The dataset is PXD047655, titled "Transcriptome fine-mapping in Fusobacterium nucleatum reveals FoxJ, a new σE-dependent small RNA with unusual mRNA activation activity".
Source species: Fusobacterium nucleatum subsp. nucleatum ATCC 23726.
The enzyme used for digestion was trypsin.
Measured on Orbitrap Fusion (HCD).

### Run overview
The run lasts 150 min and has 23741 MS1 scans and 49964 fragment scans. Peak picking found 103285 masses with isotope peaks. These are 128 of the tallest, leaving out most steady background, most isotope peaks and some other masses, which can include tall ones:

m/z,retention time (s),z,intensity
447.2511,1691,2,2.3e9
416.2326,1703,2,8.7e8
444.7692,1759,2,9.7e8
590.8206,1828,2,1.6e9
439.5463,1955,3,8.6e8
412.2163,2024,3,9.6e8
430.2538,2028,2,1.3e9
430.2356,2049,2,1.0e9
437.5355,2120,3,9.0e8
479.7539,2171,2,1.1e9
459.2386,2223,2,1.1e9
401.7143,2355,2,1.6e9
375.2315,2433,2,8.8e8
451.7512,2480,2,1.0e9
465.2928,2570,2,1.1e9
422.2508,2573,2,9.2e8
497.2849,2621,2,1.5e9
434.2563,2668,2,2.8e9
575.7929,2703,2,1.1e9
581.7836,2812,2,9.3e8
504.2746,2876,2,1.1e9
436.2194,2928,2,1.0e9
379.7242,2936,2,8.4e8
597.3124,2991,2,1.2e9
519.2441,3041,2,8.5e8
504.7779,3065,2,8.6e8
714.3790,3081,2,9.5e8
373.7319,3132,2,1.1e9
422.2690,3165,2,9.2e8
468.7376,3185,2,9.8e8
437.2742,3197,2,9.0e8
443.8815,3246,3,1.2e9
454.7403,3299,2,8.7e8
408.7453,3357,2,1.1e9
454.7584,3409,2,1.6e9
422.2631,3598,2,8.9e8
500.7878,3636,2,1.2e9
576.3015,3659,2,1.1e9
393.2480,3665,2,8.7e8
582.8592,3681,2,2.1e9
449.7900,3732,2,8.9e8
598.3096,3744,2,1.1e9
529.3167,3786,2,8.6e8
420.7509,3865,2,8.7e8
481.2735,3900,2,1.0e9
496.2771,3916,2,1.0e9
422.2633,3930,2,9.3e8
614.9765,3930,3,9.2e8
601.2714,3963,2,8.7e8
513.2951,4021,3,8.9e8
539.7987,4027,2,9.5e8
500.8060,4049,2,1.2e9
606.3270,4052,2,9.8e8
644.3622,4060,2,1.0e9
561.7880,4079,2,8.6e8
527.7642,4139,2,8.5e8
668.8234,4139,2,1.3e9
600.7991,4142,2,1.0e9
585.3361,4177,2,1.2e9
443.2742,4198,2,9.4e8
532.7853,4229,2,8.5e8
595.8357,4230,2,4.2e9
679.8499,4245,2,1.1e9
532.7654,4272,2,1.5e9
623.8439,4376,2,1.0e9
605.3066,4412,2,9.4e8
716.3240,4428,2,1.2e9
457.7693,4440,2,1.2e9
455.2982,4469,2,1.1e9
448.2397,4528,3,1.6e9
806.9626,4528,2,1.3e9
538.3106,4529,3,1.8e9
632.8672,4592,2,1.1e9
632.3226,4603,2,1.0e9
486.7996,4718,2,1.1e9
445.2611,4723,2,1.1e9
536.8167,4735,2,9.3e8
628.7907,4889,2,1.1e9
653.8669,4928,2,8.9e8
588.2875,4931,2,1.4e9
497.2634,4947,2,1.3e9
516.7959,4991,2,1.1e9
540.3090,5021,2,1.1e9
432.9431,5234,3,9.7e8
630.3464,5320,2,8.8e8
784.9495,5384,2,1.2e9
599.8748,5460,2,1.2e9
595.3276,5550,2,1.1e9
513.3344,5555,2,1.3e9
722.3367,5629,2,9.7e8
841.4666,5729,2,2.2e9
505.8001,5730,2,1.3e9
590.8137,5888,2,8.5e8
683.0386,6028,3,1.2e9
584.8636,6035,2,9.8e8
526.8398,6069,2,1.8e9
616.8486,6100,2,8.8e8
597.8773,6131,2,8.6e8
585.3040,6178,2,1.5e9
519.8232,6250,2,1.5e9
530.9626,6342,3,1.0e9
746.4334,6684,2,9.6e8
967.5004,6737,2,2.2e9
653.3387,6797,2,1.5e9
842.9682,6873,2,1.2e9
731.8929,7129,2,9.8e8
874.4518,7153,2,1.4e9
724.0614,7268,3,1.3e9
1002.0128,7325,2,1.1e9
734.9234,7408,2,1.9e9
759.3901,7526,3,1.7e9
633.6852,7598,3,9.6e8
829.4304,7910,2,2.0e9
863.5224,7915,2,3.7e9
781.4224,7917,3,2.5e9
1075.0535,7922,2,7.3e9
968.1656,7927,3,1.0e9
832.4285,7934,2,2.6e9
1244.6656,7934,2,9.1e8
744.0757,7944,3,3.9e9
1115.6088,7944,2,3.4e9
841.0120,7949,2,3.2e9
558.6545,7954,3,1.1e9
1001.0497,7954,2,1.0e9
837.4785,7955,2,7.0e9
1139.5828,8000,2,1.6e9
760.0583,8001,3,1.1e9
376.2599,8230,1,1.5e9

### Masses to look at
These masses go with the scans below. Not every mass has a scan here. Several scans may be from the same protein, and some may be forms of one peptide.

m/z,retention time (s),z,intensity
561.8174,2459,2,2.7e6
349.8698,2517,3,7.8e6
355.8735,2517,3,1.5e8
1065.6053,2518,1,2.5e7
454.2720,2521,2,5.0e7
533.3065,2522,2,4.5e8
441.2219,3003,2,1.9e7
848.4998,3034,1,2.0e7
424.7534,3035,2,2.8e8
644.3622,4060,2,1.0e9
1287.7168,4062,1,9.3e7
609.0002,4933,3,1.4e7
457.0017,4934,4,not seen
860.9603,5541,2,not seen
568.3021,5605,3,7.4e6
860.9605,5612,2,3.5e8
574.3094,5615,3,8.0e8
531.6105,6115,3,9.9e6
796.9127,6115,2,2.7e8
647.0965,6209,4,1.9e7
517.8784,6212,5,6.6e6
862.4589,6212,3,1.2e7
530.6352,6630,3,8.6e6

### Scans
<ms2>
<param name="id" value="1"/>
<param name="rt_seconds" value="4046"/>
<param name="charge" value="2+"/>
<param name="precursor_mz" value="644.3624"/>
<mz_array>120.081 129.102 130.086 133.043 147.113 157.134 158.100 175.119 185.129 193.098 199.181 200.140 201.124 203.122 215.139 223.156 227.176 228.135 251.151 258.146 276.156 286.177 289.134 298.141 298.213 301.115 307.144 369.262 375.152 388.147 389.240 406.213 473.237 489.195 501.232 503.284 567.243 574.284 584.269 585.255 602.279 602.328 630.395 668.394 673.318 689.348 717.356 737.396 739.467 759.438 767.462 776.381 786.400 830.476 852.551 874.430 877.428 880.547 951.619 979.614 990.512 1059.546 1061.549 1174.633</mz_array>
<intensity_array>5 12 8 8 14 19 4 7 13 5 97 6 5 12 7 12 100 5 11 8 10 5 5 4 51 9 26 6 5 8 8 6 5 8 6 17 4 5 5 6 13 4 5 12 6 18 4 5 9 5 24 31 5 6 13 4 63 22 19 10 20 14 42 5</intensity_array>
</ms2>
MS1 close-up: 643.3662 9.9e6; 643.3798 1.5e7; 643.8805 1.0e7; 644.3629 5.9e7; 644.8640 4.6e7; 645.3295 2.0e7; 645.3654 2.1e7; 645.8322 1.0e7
Possible identities:
1. ILAITSGENIEK (confident)
Protein: Large ribosomal subunit protein uL1 (rplA, Q8RHI3)
Fragment assignments:
129.102,y1-H2O
130.086,y1-NH3
147.113,y1
157.134,int LA-CO
185.129,int LA
199.181,a2
200.140,int NI-CO
215.139,int IT
227.176,b2
228.135,int NI
258.146,y2-H2O
276.156,y2
286.177,int AIT
298.213,b3
301.115,int GEN
375.152,int TSGE
388.147,int SGEN
389.240,y3
503.284,y4
689.348,y6
776.381,y7
877.428,y8
990.512,y9
1061.549,y10
1174.633,y11

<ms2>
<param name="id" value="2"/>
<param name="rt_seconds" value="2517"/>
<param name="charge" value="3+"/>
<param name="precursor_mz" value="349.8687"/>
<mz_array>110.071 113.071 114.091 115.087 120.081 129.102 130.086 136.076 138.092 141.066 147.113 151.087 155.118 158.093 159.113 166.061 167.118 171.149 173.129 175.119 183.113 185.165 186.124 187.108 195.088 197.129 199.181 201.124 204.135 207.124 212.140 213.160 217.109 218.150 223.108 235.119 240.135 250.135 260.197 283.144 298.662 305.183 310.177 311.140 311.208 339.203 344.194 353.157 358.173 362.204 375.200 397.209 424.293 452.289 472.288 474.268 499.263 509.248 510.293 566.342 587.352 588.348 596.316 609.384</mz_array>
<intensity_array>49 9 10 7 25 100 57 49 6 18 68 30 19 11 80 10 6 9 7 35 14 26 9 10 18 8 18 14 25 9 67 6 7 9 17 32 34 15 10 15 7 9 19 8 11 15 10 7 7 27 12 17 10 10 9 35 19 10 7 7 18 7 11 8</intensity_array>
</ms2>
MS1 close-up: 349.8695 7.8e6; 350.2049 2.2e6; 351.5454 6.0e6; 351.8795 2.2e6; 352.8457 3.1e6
Possible identities:
1. GT(-h2o)VVLPHGTGK (fairly confident)
Protein: Large ribosomal subunit protein uL1 (rplA, Q8RHI3)
Fragment assignments:
110.071,imm(H)
113.071,a2
129.102,y1-H2O
130.086,y1-NH3
141.066,b2
147.113,y1
186.124,y2-H2O
187.108,y2-NH3
204.135,y2
212.140,a3
240.135,b3
250.135,y5++
298.662,y6++
305.183,y3
311.208,a4
339.203,b4
344.194,precursor-NH3+++
353.157,int HGTG
362.204,y4
424.293,a5
452.289,b5
499.263,y5
596.316,y6

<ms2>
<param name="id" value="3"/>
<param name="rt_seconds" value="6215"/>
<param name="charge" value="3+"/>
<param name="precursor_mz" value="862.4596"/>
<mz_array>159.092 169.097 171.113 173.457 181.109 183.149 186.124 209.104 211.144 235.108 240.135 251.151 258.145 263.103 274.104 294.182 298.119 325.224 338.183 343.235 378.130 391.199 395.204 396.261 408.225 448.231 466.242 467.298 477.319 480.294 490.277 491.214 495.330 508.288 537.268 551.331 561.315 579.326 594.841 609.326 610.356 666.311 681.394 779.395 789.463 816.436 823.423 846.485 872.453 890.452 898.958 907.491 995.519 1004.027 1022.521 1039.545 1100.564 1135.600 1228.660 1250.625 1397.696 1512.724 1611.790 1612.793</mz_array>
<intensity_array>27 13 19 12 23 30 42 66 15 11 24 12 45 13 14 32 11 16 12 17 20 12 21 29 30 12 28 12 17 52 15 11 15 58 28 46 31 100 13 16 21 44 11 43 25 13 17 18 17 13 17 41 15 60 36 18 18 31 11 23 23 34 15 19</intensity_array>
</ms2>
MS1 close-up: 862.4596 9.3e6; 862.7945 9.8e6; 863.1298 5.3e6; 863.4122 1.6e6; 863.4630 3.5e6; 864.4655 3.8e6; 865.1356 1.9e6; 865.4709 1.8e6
Possible identities:
1. LGSIHAPIGKVDFDLDKIEENFK (confident)
Protein: Large ribosomal subunit protein uL1 (rplA, Q8RHI3)
Fragment assignments:
169.097,int AP
171.113,b2
181.109,int HA-CO
183.149,int PI-CO
186.124,int GK
209.104,int HA
211.144,int PI
235.108,int DF-CO
240.135,b3-H2O
251.151,int IH
258.145,b3
263.103,int DF
294.182,y2
338.183,int SIH
378.130,int DFD
391.199,y3-NH3
395.204,int GSIH
396.261,int PIGK
408.225,y3
480.294,a5
490.277,b5-H2O
491.214,int DFDL
495.330,int PIGKV
508.288,b5
537.268,y4
551.331,a6
561.315,b6-H2O
579.326,b6
594.841,b12++
610.356,int PIGKVD
666.311,y5
779.395,y6
789.463,b8
846.485,b9
898.958,y15++
907.491,y7
995.519,y17-NH3++
1004.027,y17++
1022.521,y8
1039.545,y18++
1135.600,y9
1250.625,y10
1397.696,y11
1512.724,y12
1611.790,y13
1612.793,y13 isotope

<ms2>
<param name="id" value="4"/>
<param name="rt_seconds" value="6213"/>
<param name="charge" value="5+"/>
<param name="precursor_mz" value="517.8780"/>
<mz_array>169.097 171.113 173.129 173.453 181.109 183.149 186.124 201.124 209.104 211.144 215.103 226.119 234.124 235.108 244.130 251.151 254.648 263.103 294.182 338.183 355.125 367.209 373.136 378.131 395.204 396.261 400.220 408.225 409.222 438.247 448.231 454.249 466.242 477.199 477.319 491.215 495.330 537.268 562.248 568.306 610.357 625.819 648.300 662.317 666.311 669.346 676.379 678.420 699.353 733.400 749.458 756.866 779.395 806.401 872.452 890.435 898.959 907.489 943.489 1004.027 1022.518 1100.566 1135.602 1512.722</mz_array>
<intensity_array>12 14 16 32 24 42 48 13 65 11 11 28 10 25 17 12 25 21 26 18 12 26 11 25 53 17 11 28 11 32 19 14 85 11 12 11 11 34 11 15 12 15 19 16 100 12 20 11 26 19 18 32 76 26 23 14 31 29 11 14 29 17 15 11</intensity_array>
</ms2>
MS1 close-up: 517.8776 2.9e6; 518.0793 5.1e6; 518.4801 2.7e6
The same neutral mass as scan 3, at another charge and at about the same time. Recurring here: that scan's y5, y6, y7, y8, y9, y12, y15++ and y17++.
Possible identities:
1. LGSIHAPIGKVDFDLDKIEENFK (confident)
Protein: Large ribosomal subunit protein uL1 (rplA, Q8RHI3)
Fragment assignments:
169.097,int AP
171.113,b2
173.129,int SI-CO
181.109,int HA-CO
183.149,int PI-CO
186.124,int GK
201.124,int SI
209.104,int HA
211.144,int PI
215.103,int VD
235.108,int DF-CO
244.130,int DK
251.151,int IH
254.648,b5++
263.103,int DF
294.182,y2
338.183,int SIH
355.125,int EEN-H2O
373.136,int EEN
378.131,int DFD
395.204,int GSIH
396.261,int PIGK
400.220,int GKVD
408.225,y3
409.222,int SIHA
454.249,y7++
477.199,int VDFD
491.215,int DFDL
495.330,int PIGKV
537.268,y4
568.306,y9++
610.357,int PIGKVD
625.819,y10++
648.300,y5-H2O
666.311,y5
676.379,b7
699.353,y11++
756.866,y12++
779.395,y6
806.401,y13++
898.959,y15++
907.489,y7
1004.027,y17++
1022.518,y8
1135.602,y9
1512.722,y12

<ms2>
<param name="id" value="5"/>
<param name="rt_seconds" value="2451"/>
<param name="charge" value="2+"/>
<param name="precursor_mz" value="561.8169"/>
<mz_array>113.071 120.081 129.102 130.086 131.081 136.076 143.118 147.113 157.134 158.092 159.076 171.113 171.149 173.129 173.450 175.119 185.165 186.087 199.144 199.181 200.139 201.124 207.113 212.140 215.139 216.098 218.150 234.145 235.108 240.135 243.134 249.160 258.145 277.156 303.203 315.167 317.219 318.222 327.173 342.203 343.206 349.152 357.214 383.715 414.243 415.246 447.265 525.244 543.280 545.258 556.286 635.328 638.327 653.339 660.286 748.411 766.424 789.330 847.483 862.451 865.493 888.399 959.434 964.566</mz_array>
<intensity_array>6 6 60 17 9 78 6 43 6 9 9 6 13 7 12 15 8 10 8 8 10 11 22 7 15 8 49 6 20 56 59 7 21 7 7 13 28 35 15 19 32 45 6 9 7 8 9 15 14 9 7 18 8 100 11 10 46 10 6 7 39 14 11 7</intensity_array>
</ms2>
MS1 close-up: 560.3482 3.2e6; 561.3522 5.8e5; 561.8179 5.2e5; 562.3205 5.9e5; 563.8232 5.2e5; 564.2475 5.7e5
Possible identities:
1. GTVVLPH(cam)GTGK (leaning)
Protein: Large ribosomal subunit protein uL1 (rplA, Q8RHI3), if the peptide is right
Fragment assignments:
129.102,y1-H2O
130.086,y1-NH3
131.081,a2
147.113,y1
159.076,b2
216.098,int GTG
240.135,b3-H2O
258.145,b3
327.173,y6++
357.214,b4
383.715,y7++
556.286,y5
635.328,y6-H2O
653.339,y6
748.411,y7-H2O
766.424,y7
847.483,y8-H2O
865.493,y8
964.566,y9

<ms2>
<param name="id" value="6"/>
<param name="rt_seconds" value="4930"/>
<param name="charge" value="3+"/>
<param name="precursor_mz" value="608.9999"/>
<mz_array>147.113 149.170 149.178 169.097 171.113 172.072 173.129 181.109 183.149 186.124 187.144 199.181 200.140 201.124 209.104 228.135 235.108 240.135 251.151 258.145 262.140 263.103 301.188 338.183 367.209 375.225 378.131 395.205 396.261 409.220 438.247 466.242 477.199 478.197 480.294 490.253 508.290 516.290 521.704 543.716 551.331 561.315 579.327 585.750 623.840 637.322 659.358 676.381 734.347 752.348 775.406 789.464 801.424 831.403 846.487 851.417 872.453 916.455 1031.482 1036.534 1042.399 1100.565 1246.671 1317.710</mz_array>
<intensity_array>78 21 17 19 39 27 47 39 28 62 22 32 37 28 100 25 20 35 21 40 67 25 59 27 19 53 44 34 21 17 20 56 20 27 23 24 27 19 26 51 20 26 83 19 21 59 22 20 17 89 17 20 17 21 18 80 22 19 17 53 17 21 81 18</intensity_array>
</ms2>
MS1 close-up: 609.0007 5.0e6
Compared with scan 4, the neutral mass is about 760.38 Da lighter. Shared peaks include that scan's b2 and b7. Shifted by that mass, divided by the ion's charge: scan 4's y7 to 147.113 (y1 here), y8 to 262.140 (y2 here), y9 to 375.225 (y3 here), y12 to 752.348 (y6 here), y17++ to 623.840 (y11++ here).
Possible identities:
1. LGSIHAPIGKVDFDLDK (confident)
Protein: Large ribosomal subunit protein uL1 (rplA, Q8RHI3)
Fragment assignments:
147.113,y1
169.097,int AP
171.113,b2
173.129,int SI-CO
181.109,int HA-CO
186.124,int GK
201.124,int SI
209.104,int HA
235.108,int DF-CO
240.135,b3-H2O
251.151,int IH
258.145,b3
262.140,y2
263.103,int DF
338.183,int SIH
375.225,y3
378.131,int DFD
395.205,int GSIH
396.261,int PIGK
409.220,int SIHA
477.199,int VDFD
480.294,a5
490.253,y4
508.290,b5
551.331,a6
561.315,b6-H2O
579.327,b6
623.840,y11++
637.322,y5
659.358,y12++
676.381,b7
752.348,y6
789.464,b8
846.487,b9
851.417,y7
1036.534,y9
1246.671,y11
1317.710,y12

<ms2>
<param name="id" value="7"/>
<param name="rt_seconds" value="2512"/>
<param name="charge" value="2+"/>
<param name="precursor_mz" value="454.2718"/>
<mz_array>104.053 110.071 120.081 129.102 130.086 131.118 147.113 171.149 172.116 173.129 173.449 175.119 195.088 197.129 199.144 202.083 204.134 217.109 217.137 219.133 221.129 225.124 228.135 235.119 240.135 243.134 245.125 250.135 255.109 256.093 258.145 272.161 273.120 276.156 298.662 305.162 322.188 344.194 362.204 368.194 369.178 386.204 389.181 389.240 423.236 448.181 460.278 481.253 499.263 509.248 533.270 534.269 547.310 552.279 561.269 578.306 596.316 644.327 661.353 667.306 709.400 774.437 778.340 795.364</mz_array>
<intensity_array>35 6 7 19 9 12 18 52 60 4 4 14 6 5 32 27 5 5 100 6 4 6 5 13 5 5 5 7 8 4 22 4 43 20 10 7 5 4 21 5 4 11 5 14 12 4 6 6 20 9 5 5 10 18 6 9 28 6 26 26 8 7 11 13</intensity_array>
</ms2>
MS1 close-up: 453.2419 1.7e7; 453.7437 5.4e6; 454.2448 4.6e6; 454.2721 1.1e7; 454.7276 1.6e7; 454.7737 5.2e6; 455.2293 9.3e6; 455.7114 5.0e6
Compared with scan 2, the neutral mass is about 140.06 Da lighter. Recurring here: scan 2's y1, y2, y4, y5, y5++, y6 and y6++. Shifted by that mass: scan 2's b4 to 199.144 (b2 here).
Possible identities:
1. VVLPHGTGK (confident)
Protein: Large ribosomal subunit protein uL1 (rplA, Q8RHI3)
Fragment assignments:
110.071,imm(H)
129.102,y1-H2O
130.086,y1-NH3
147.113,y1
171.149,a2
199.144,b2
204.134,y2
250.135,y5++
298.662,y6++
344.194,y4-H2O
362.204,y4
481.253,y5-H2O
499.263,y5
578.306,y6-H2O
596.316,y6
709.400,y7

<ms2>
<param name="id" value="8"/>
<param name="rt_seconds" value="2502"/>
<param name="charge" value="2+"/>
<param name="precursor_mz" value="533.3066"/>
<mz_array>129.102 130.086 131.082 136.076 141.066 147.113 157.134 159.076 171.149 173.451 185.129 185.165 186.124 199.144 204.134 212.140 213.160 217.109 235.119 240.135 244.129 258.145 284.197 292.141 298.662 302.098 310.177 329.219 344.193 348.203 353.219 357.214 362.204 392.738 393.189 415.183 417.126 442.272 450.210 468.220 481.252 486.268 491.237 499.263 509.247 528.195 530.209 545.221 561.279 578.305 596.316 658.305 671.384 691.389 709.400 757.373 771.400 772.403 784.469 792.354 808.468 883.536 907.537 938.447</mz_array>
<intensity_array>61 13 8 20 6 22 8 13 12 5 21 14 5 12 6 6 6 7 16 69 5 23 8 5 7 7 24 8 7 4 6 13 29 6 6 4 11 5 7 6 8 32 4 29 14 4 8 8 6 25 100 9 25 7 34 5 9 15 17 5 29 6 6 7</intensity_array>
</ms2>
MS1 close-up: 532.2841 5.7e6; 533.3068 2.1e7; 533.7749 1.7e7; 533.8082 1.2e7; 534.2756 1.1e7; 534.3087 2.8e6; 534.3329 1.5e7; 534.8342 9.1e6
Compared with scan 2, this peptide measures about 18.01 Da heavier. The peaks in common include that scan's y1, y2, y4, y5, y6 and y6++. Shifted by that mass: that scan's b2 to 159.076, b3 to 258.145, b4 to 357.214.
Possible identities:
1. GTVVLPHGTGK (confident)
Protein: Large ribosomal subunit protein uL1 (rplA, Q8RHI3)
Fragment assignments:
129.102,y1-H2O
130.086,y1-NH3
131.082,a2
141.066,b2-H2O
147.113,y1
159.076,b2
171.149,int VV-CO
185.165,int VL-CO
186.124,y2-H2O
199.144,int VV
204.134,y2
213.160,int VL
235.119,int PH
240.135,b3-H2O
258.145,b3
292.141,int PHG
298.662,y6++
329.219,a4
344.193,y4-H2O
348.203,int LPH
357.214,b4
362.204,y4
393.189,int PHGT
450.210,int PHGTG
481.252,y5-H2O
499.263,y5
578.305,y6-H2O
596.316,y6
691.389,y7-H2O
709.400,y7
808.468,y8
907.537,y9

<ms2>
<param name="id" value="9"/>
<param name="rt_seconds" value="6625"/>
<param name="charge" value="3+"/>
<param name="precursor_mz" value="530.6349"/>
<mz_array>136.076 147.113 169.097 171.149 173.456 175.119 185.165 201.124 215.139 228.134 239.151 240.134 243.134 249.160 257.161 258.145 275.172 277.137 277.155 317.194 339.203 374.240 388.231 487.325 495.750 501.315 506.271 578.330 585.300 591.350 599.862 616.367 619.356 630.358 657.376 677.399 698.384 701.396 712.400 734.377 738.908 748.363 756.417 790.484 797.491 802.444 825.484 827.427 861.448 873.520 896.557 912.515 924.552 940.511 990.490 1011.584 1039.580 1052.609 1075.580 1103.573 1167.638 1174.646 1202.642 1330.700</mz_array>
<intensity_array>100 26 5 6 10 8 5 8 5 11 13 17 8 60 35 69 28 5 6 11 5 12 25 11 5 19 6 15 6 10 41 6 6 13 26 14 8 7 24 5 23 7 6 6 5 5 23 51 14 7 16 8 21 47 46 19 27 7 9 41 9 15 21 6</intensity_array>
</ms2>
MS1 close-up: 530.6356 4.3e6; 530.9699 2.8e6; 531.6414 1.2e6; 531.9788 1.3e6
Possible identities:
1. LYDIREALELVQK (confident)
Protein: Large ribosomal subunit protein uL1 (rplA, Q8RHI3)
Fragment assignments:
136.076,imm(Y)
147.113,y1
215.139,int LE-CO
228.134,int VQ
243.134,int LE
249.160,a2
257.161,y2-H2O
258.145,y2-NH3
275.172,y2
277.155,b2
374.240,y3
487.325,y4
591.350,y10-NH3++
599.862,y10++
616.367,y5
657.376,y11++
738.908,y12++
861.448,b7
1075.580,a9
1103.573,b9

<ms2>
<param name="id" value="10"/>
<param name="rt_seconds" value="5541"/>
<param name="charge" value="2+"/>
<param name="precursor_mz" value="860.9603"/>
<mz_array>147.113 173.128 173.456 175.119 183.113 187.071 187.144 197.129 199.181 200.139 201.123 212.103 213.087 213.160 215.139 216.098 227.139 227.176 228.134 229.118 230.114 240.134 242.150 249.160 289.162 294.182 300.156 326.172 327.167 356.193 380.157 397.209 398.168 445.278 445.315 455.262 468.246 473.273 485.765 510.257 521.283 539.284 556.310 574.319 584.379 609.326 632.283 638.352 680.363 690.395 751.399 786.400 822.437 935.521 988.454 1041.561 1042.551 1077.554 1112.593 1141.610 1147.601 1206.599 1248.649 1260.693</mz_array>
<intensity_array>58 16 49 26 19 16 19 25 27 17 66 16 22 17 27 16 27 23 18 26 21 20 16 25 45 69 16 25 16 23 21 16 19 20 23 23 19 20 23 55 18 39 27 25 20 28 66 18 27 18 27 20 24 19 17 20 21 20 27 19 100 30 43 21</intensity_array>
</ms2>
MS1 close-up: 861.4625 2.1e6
Possible identities:
1. KSGTVTPDIAAAVSEFK (confident)
Protein: Large ribosomal subunit protein uL1 (rplA, Q8RHI3)
Fragment assignments:
147.113,y1
242.150,int AAV
294.182,y2
300.156,int DIA
326.172,int PDI
356.193,b4-H2O
397.209,int PDIA
445.278,a5
455.262,b5-H2O
468.246,int PDIAA
473.273,b5
485.765,b10++
510.257,y4
521.283,b11++
539.284,int PDIAAA
556.310,b6-H2O
574.319,b6
609.326,y5
680.363,y6
751.399,y7
786.400,b8
822.437,y8
935.521,y9
1041.561,b11
1112.593,b12
1147.601,y11
1248.649,y12

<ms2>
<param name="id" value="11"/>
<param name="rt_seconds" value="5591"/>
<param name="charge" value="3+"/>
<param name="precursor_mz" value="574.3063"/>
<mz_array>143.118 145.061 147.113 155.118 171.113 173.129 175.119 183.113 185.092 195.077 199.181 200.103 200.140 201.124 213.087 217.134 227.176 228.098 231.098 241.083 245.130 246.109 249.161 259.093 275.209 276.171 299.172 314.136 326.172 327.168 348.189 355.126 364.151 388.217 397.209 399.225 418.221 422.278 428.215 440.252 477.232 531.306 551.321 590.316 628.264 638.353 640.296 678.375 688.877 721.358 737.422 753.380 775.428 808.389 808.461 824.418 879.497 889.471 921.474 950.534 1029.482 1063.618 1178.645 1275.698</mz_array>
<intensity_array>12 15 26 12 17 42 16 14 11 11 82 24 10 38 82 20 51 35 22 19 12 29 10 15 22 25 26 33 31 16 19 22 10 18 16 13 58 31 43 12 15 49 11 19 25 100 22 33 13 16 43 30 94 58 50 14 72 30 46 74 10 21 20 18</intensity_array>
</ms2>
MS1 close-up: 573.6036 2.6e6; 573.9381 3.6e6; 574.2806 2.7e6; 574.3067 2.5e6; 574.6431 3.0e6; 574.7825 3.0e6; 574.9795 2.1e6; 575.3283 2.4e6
Possible identities:
1. SGTVTPDIAAAVSEFKK (fairly confident)
Protein: Large ribosomal subunit protein uL1 (rplA, Q8RHI3)
Fragment assignments:
145.061,b2
147.113,y1
228.098,b3-H2O
246.109,b3
275.209,y2
314.136,int TPD
326.172,int PDI
327.168,b4-H2O
364.151,int SEF
397.209,int PDIA
399.225,int TVTP
422.278,y3
428.215,b5-H2O
440.252,y8++
551.321,y4
638.353,y5
640.296,b7-H2O
688.877,y13++
737.422,y6
753.380,b8-H2O
808.461,y7
824.418,b9-H2O
879.497,y8
950.534,y9
1063.618,y10
1178.645,y11
1275.698,y12

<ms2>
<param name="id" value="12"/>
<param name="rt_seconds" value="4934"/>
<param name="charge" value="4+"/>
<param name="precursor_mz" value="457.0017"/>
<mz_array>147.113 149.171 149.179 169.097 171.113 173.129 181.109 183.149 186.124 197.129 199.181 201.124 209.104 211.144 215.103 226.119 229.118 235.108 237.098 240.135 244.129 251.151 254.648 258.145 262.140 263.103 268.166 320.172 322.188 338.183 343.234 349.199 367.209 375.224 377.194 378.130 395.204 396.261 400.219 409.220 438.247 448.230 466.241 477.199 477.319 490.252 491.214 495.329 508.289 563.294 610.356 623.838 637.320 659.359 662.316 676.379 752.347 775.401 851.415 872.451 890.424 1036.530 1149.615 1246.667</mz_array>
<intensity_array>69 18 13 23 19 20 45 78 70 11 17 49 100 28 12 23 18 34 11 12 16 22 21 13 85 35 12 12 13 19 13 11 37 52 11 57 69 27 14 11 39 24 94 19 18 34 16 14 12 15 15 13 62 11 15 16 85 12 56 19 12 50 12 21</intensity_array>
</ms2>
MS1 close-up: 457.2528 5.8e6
The same neutral mass as scan 6, in a different charge state and at about the same time. The peaks in common include scan 6's y4, y5, y6, y7, y9, y11, y11++ and y12++.
Possible identities:
1. LGSIHAPIGKVDFDLDK (confident)
Protein: Large ribosomal subunit protein uL1 (rplA, Q8RHI3)
Fragment assignments:
147.113,y1
171.113,b2
240.135,b3-H2O
244.129,y2-H2O
254.648,b5++
258.145,b3
262.140,y2
268.166,int PIG
320.172,int SIH-H2O
322.188,int IHA
338.183,int SIH
375.224,y3
378.130,int DFD
395.204,int GSIH
396.261,int PIGK
400.219,int GKVD
409.220,int SIHA
477.199,int VDFD
490.252,y4
491.214,int DFDL
495.329,int PIGKV
508.289,b5
610.356,int PIGKVD
623.838,y11++
637.320,y5
659.359,y12++
676.379,b7
752.347,y6
851.415,y7
1036.530,y9
1149.615,y10
1246.667,y11

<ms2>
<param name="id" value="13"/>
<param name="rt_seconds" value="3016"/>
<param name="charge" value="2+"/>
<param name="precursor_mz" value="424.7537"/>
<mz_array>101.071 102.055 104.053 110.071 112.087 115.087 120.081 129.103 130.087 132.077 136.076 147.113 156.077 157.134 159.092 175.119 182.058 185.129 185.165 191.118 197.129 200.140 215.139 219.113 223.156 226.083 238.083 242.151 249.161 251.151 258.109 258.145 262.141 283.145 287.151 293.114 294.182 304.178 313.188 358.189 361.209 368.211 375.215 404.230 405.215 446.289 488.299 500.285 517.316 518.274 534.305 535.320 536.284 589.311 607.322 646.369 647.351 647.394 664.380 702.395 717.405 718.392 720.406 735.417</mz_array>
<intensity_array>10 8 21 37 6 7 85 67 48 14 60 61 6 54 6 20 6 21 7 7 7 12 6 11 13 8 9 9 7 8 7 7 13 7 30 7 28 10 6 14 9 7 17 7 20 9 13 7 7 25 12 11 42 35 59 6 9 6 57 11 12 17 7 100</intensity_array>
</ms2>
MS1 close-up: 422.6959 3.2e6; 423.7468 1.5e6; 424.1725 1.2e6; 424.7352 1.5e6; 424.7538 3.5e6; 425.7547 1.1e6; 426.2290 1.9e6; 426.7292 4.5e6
Possible identities:
1. LAFRVDK (confident)
Protein: Large ribosomal subunit protein uL1 (rplA, Q8RHI3)
Fragment assignments:
112.087,imm(R-NH3)
120.081,imm(F)
129.103,y1-H2O
130.087,y1-NH3
147.113,y1
157.134,a2
185.129,b2
191.118,int AF-CO
219.113,int AF
262.141,y2
304.178,int FR
361.209,y3
368.211,y6++
375.215,int AFR
488.299,b4
500.285,y4-NH3
517.316,y4
518.274,int FRVD
646.369,y5-H2O
647.351,y5-NH3
664.380,y5
702.395,b6
717.405,y6-H2O
718.392,y6-NH3
735.417,y6

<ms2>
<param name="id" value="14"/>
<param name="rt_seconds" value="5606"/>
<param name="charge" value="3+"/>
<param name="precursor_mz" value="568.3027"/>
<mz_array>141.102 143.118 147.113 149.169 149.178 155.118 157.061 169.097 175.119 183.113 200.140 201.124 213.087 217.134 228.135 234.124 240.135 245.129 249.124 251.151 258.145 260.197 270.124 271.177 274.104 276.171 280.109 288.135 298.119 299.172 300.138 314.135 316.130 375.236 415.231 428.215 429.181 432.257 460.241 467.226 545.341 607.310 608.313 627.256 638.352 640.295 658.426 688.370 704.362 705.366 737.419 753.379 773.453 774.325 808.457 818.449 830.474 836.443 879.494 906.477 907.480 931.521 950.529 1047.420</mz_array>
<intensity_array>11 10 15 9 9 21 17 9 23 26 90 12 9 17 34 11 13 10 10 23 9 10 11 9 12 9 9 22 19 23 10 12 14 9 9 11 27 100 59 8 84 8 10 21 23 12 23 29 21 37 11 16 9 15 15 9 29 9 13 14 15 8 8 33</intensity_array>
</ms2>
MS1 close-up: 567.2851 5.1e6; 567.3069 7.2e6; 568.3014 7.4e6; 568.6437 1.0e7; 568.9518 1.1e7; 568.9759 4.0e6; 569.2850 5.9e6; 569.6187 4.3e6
Possible identities:
1. SGTVT(-h2o)PDIAAAVSEFKK (doubtful)
2. SGTVTPD(-h2o)IAAAVSEFKK (doubtful)
3. SGT(-h2o)VTPDIAAAVSEFKK (doubtful)
4. S(-h2o)GTVTPDIAAAVSEFKK (doubtful)
Protein: Large ribosomal subunit protein uL1 (rplA, Q8RHI3), if the peptide is right
Fragment assignments (top candidate):
147.113,y1
428.215,b5
638.352,y5
640.295,b7
737.419,y6
753.379,b8
808.457,y7
879.494,y8
950.529,y9

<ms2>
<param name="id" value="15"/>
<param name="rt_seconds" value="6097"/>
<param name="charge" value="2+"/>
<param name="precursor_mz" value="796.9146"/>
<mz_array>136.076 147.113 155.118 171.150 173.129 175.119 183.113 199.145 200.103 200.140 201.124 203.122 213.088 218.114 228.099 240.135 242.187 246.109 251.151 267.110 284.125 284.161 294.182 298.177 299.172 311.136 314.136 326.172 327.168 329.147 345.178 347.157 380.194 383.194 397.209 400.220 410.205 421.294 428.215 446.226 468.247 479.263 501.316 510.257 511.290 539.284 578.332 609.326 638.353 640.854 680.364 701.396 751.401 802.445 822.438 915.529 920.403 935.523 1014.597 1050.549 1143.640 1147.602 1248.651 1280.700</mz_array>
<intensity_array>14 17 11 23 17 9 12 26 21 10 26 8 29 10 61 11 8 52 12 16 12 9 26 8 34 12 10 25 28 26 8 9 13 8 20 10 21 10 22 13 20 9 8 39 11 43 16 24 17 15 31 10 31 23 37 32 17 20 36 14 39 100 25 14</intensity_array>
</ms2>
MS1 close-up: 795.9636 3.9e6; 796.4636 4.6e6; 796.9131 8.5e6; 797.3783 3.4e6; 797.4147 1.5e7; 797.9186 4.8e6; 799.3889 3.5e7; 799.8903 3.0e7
Compared with scan 11, this peptide measures about 128.08 Da lighter. The peaks in common include scan 11's b3 and y1. Shifted by that mass: scan 11's y6 to 609.326 (y5 here), y7 to 680.364 (y6 here), y8 to 751.401 (y7 here), y9 to 822.438 (y8 here), y10 to 935.523 (y9 here).
Possible identities:
1. SGTVTPDIAAAVSEFK (confident)
Protein: Large ribosomal subunit protein uL1 (rplA, Q8RHI3)
Fragment assignments:
147.113,y1
173.129,int TV-CO
183.113,int TV-H2O
201.124,int TV
213.088,int PD
218.114,a3
228.099,b3-H2O
246.109,b3
294.182,y2
298.177,int VTP
314.136,int TPD
326.172,int PDI
327.168,b4-H2O
345.178,b4
397.209,int PDIA
428.215,b5-H2O
446.226,b5
468.247,int PDIAA
510.257,y4
539.284,int PDIAAA
609.326,y5
680.364,y6
751.401,y7
822.438,y8
935.523,y9
1050.549,y10
1147.602,y11
1248.651,y12

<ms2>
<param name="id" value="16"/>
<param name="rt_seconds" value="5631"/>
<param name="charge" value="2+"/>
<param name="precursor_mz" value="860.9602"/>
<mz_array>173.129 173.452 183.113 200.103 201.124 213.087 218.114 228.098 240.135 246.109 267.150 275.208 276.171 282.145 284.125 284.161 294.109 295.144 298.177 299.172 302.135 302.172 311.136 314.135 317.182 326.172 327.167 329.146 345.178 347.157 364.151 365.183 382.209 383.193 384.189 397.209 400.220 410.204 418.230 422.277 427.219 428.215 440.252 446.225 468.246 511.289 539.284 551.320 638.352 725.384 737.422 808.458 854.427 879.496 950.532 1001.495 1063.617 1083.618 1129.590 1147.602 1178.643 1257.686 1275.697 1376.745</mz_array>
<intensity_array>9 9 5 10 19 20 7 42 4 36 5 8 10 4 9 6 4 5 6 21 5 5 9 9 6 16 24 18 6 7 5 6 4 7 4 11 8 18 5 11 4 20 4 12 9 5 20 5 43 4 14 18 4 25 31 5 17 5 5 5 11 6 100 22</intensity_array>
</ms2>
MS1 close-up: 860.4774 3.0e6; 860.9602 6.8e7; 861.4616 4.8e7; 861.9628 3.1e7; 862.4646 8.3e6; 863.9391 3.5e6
The same neutral mass as scan 11, in a different charge state. Recurring here: that scan's y6, y7, y8, y8++, y9, y10, y11 and y12.
Possible identities:
1. SGTVTPDIAAAVSEFKK (confident)
Protein: Large ribosomal subunit protein uL1 (rplA, Q8RHI3)
Fragment assignments:
173.129,int TV-CO
183.113,int TV-H2O
201.124,int TV
213.087,int PD
218.114,a3
228.098,b3-H2O
246.109,b3
275.208,y2
276.171,int FK
284.161,int TVT-H2O
298.177,int VTP
302.172,int TVT
314.135,int TPD
317.182,a4
326.172,int PDI
327.167,b4-H2O
345.178,b4
364.151,int SEF
397.209,int PDIA
418.230,a5
422.277,y3
427.219,int TPDI
428.215,b5-H2O
440.252,y8++
446.225,b5
468.246,int PDIAA
539.284,int PDIAAA
551.320,y4
638.352,y5
737.422,y6
808.458,y7
879.496,y8
950.532,y9
1063.617,y10
1178.643,y11
1257.686,y12-H2O
1275.697,y12
1376.745,y13

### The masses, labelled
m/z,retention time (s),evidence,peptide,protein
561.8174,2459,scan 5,GTVVLPH(cam)GTGK (uncertain),"rplA, if the peptide is right"
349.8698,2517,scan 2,GT(-h2o)VVLPHGTGK,rplA
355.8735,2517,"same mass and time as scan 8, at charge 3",GTVVLPHGTGK,rplA
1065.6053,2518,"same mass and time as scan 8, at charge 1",GTVVLPHGTGK,rplA
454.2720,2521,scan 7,VVLPHGTGK,rplA
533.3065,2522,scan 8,GTVVLPHGTGK,rplA
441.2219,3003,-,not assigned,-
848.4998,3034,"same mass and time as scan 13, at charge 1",LAFRVDK,rplA
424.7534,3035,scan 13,LAFRVDK,rplA
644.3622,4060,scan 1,ILAITSGENIEK,rplA
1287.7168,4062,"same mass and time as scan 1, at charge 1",ILAITSGENIEK,rplA
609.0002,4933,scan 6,LGSIHAPIGKVDFDLDK,rplA
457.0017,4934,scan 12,LGSIHAPIGKVDFDLDK,rplA
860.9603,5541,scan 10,KSGTVTPDIAAAVSEFK,rplA
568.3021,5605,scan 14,SGTVT(-h2o)PDIAAAVSEFKK (only a guess),"rplA, if the peptide is right"
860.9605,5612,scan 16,SGTVTPDIAAAVSEFKK,rplA
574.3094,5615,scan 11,SGTVTPDIAAAVSEFKK,rplA
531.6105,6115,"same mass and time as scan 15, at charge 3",SGTVTPDIAAAVSEFK,rplA
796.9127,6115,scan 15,SGTVTPDIAAAVSEFK,rplA
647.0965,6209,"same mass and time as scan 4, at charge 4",LGSIHAPIGKVDFDLDKIEENFK,rplA
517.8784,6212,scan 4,LGSIHAPIGKVDFDLDKIEENFK,rplA
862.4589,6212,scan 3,LGSIHAPIGKVDFDLDKIEENFK,rplA
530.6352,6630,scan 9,LYDIREALELVQK,rplA

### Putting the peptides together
- Scans 1, 2, 3, 4, 6, 7, 8, 9, 10, 11, 12, 13, 15 and 16: 10 peptides of Large ribosomal subunit protein uL1 (rplA, Q8RHI3). These scans cover residues 21-33, 62-72, 76-87, 142-159 and 162-191 of its 235 residues. Scans 5 and 14 may belong here too.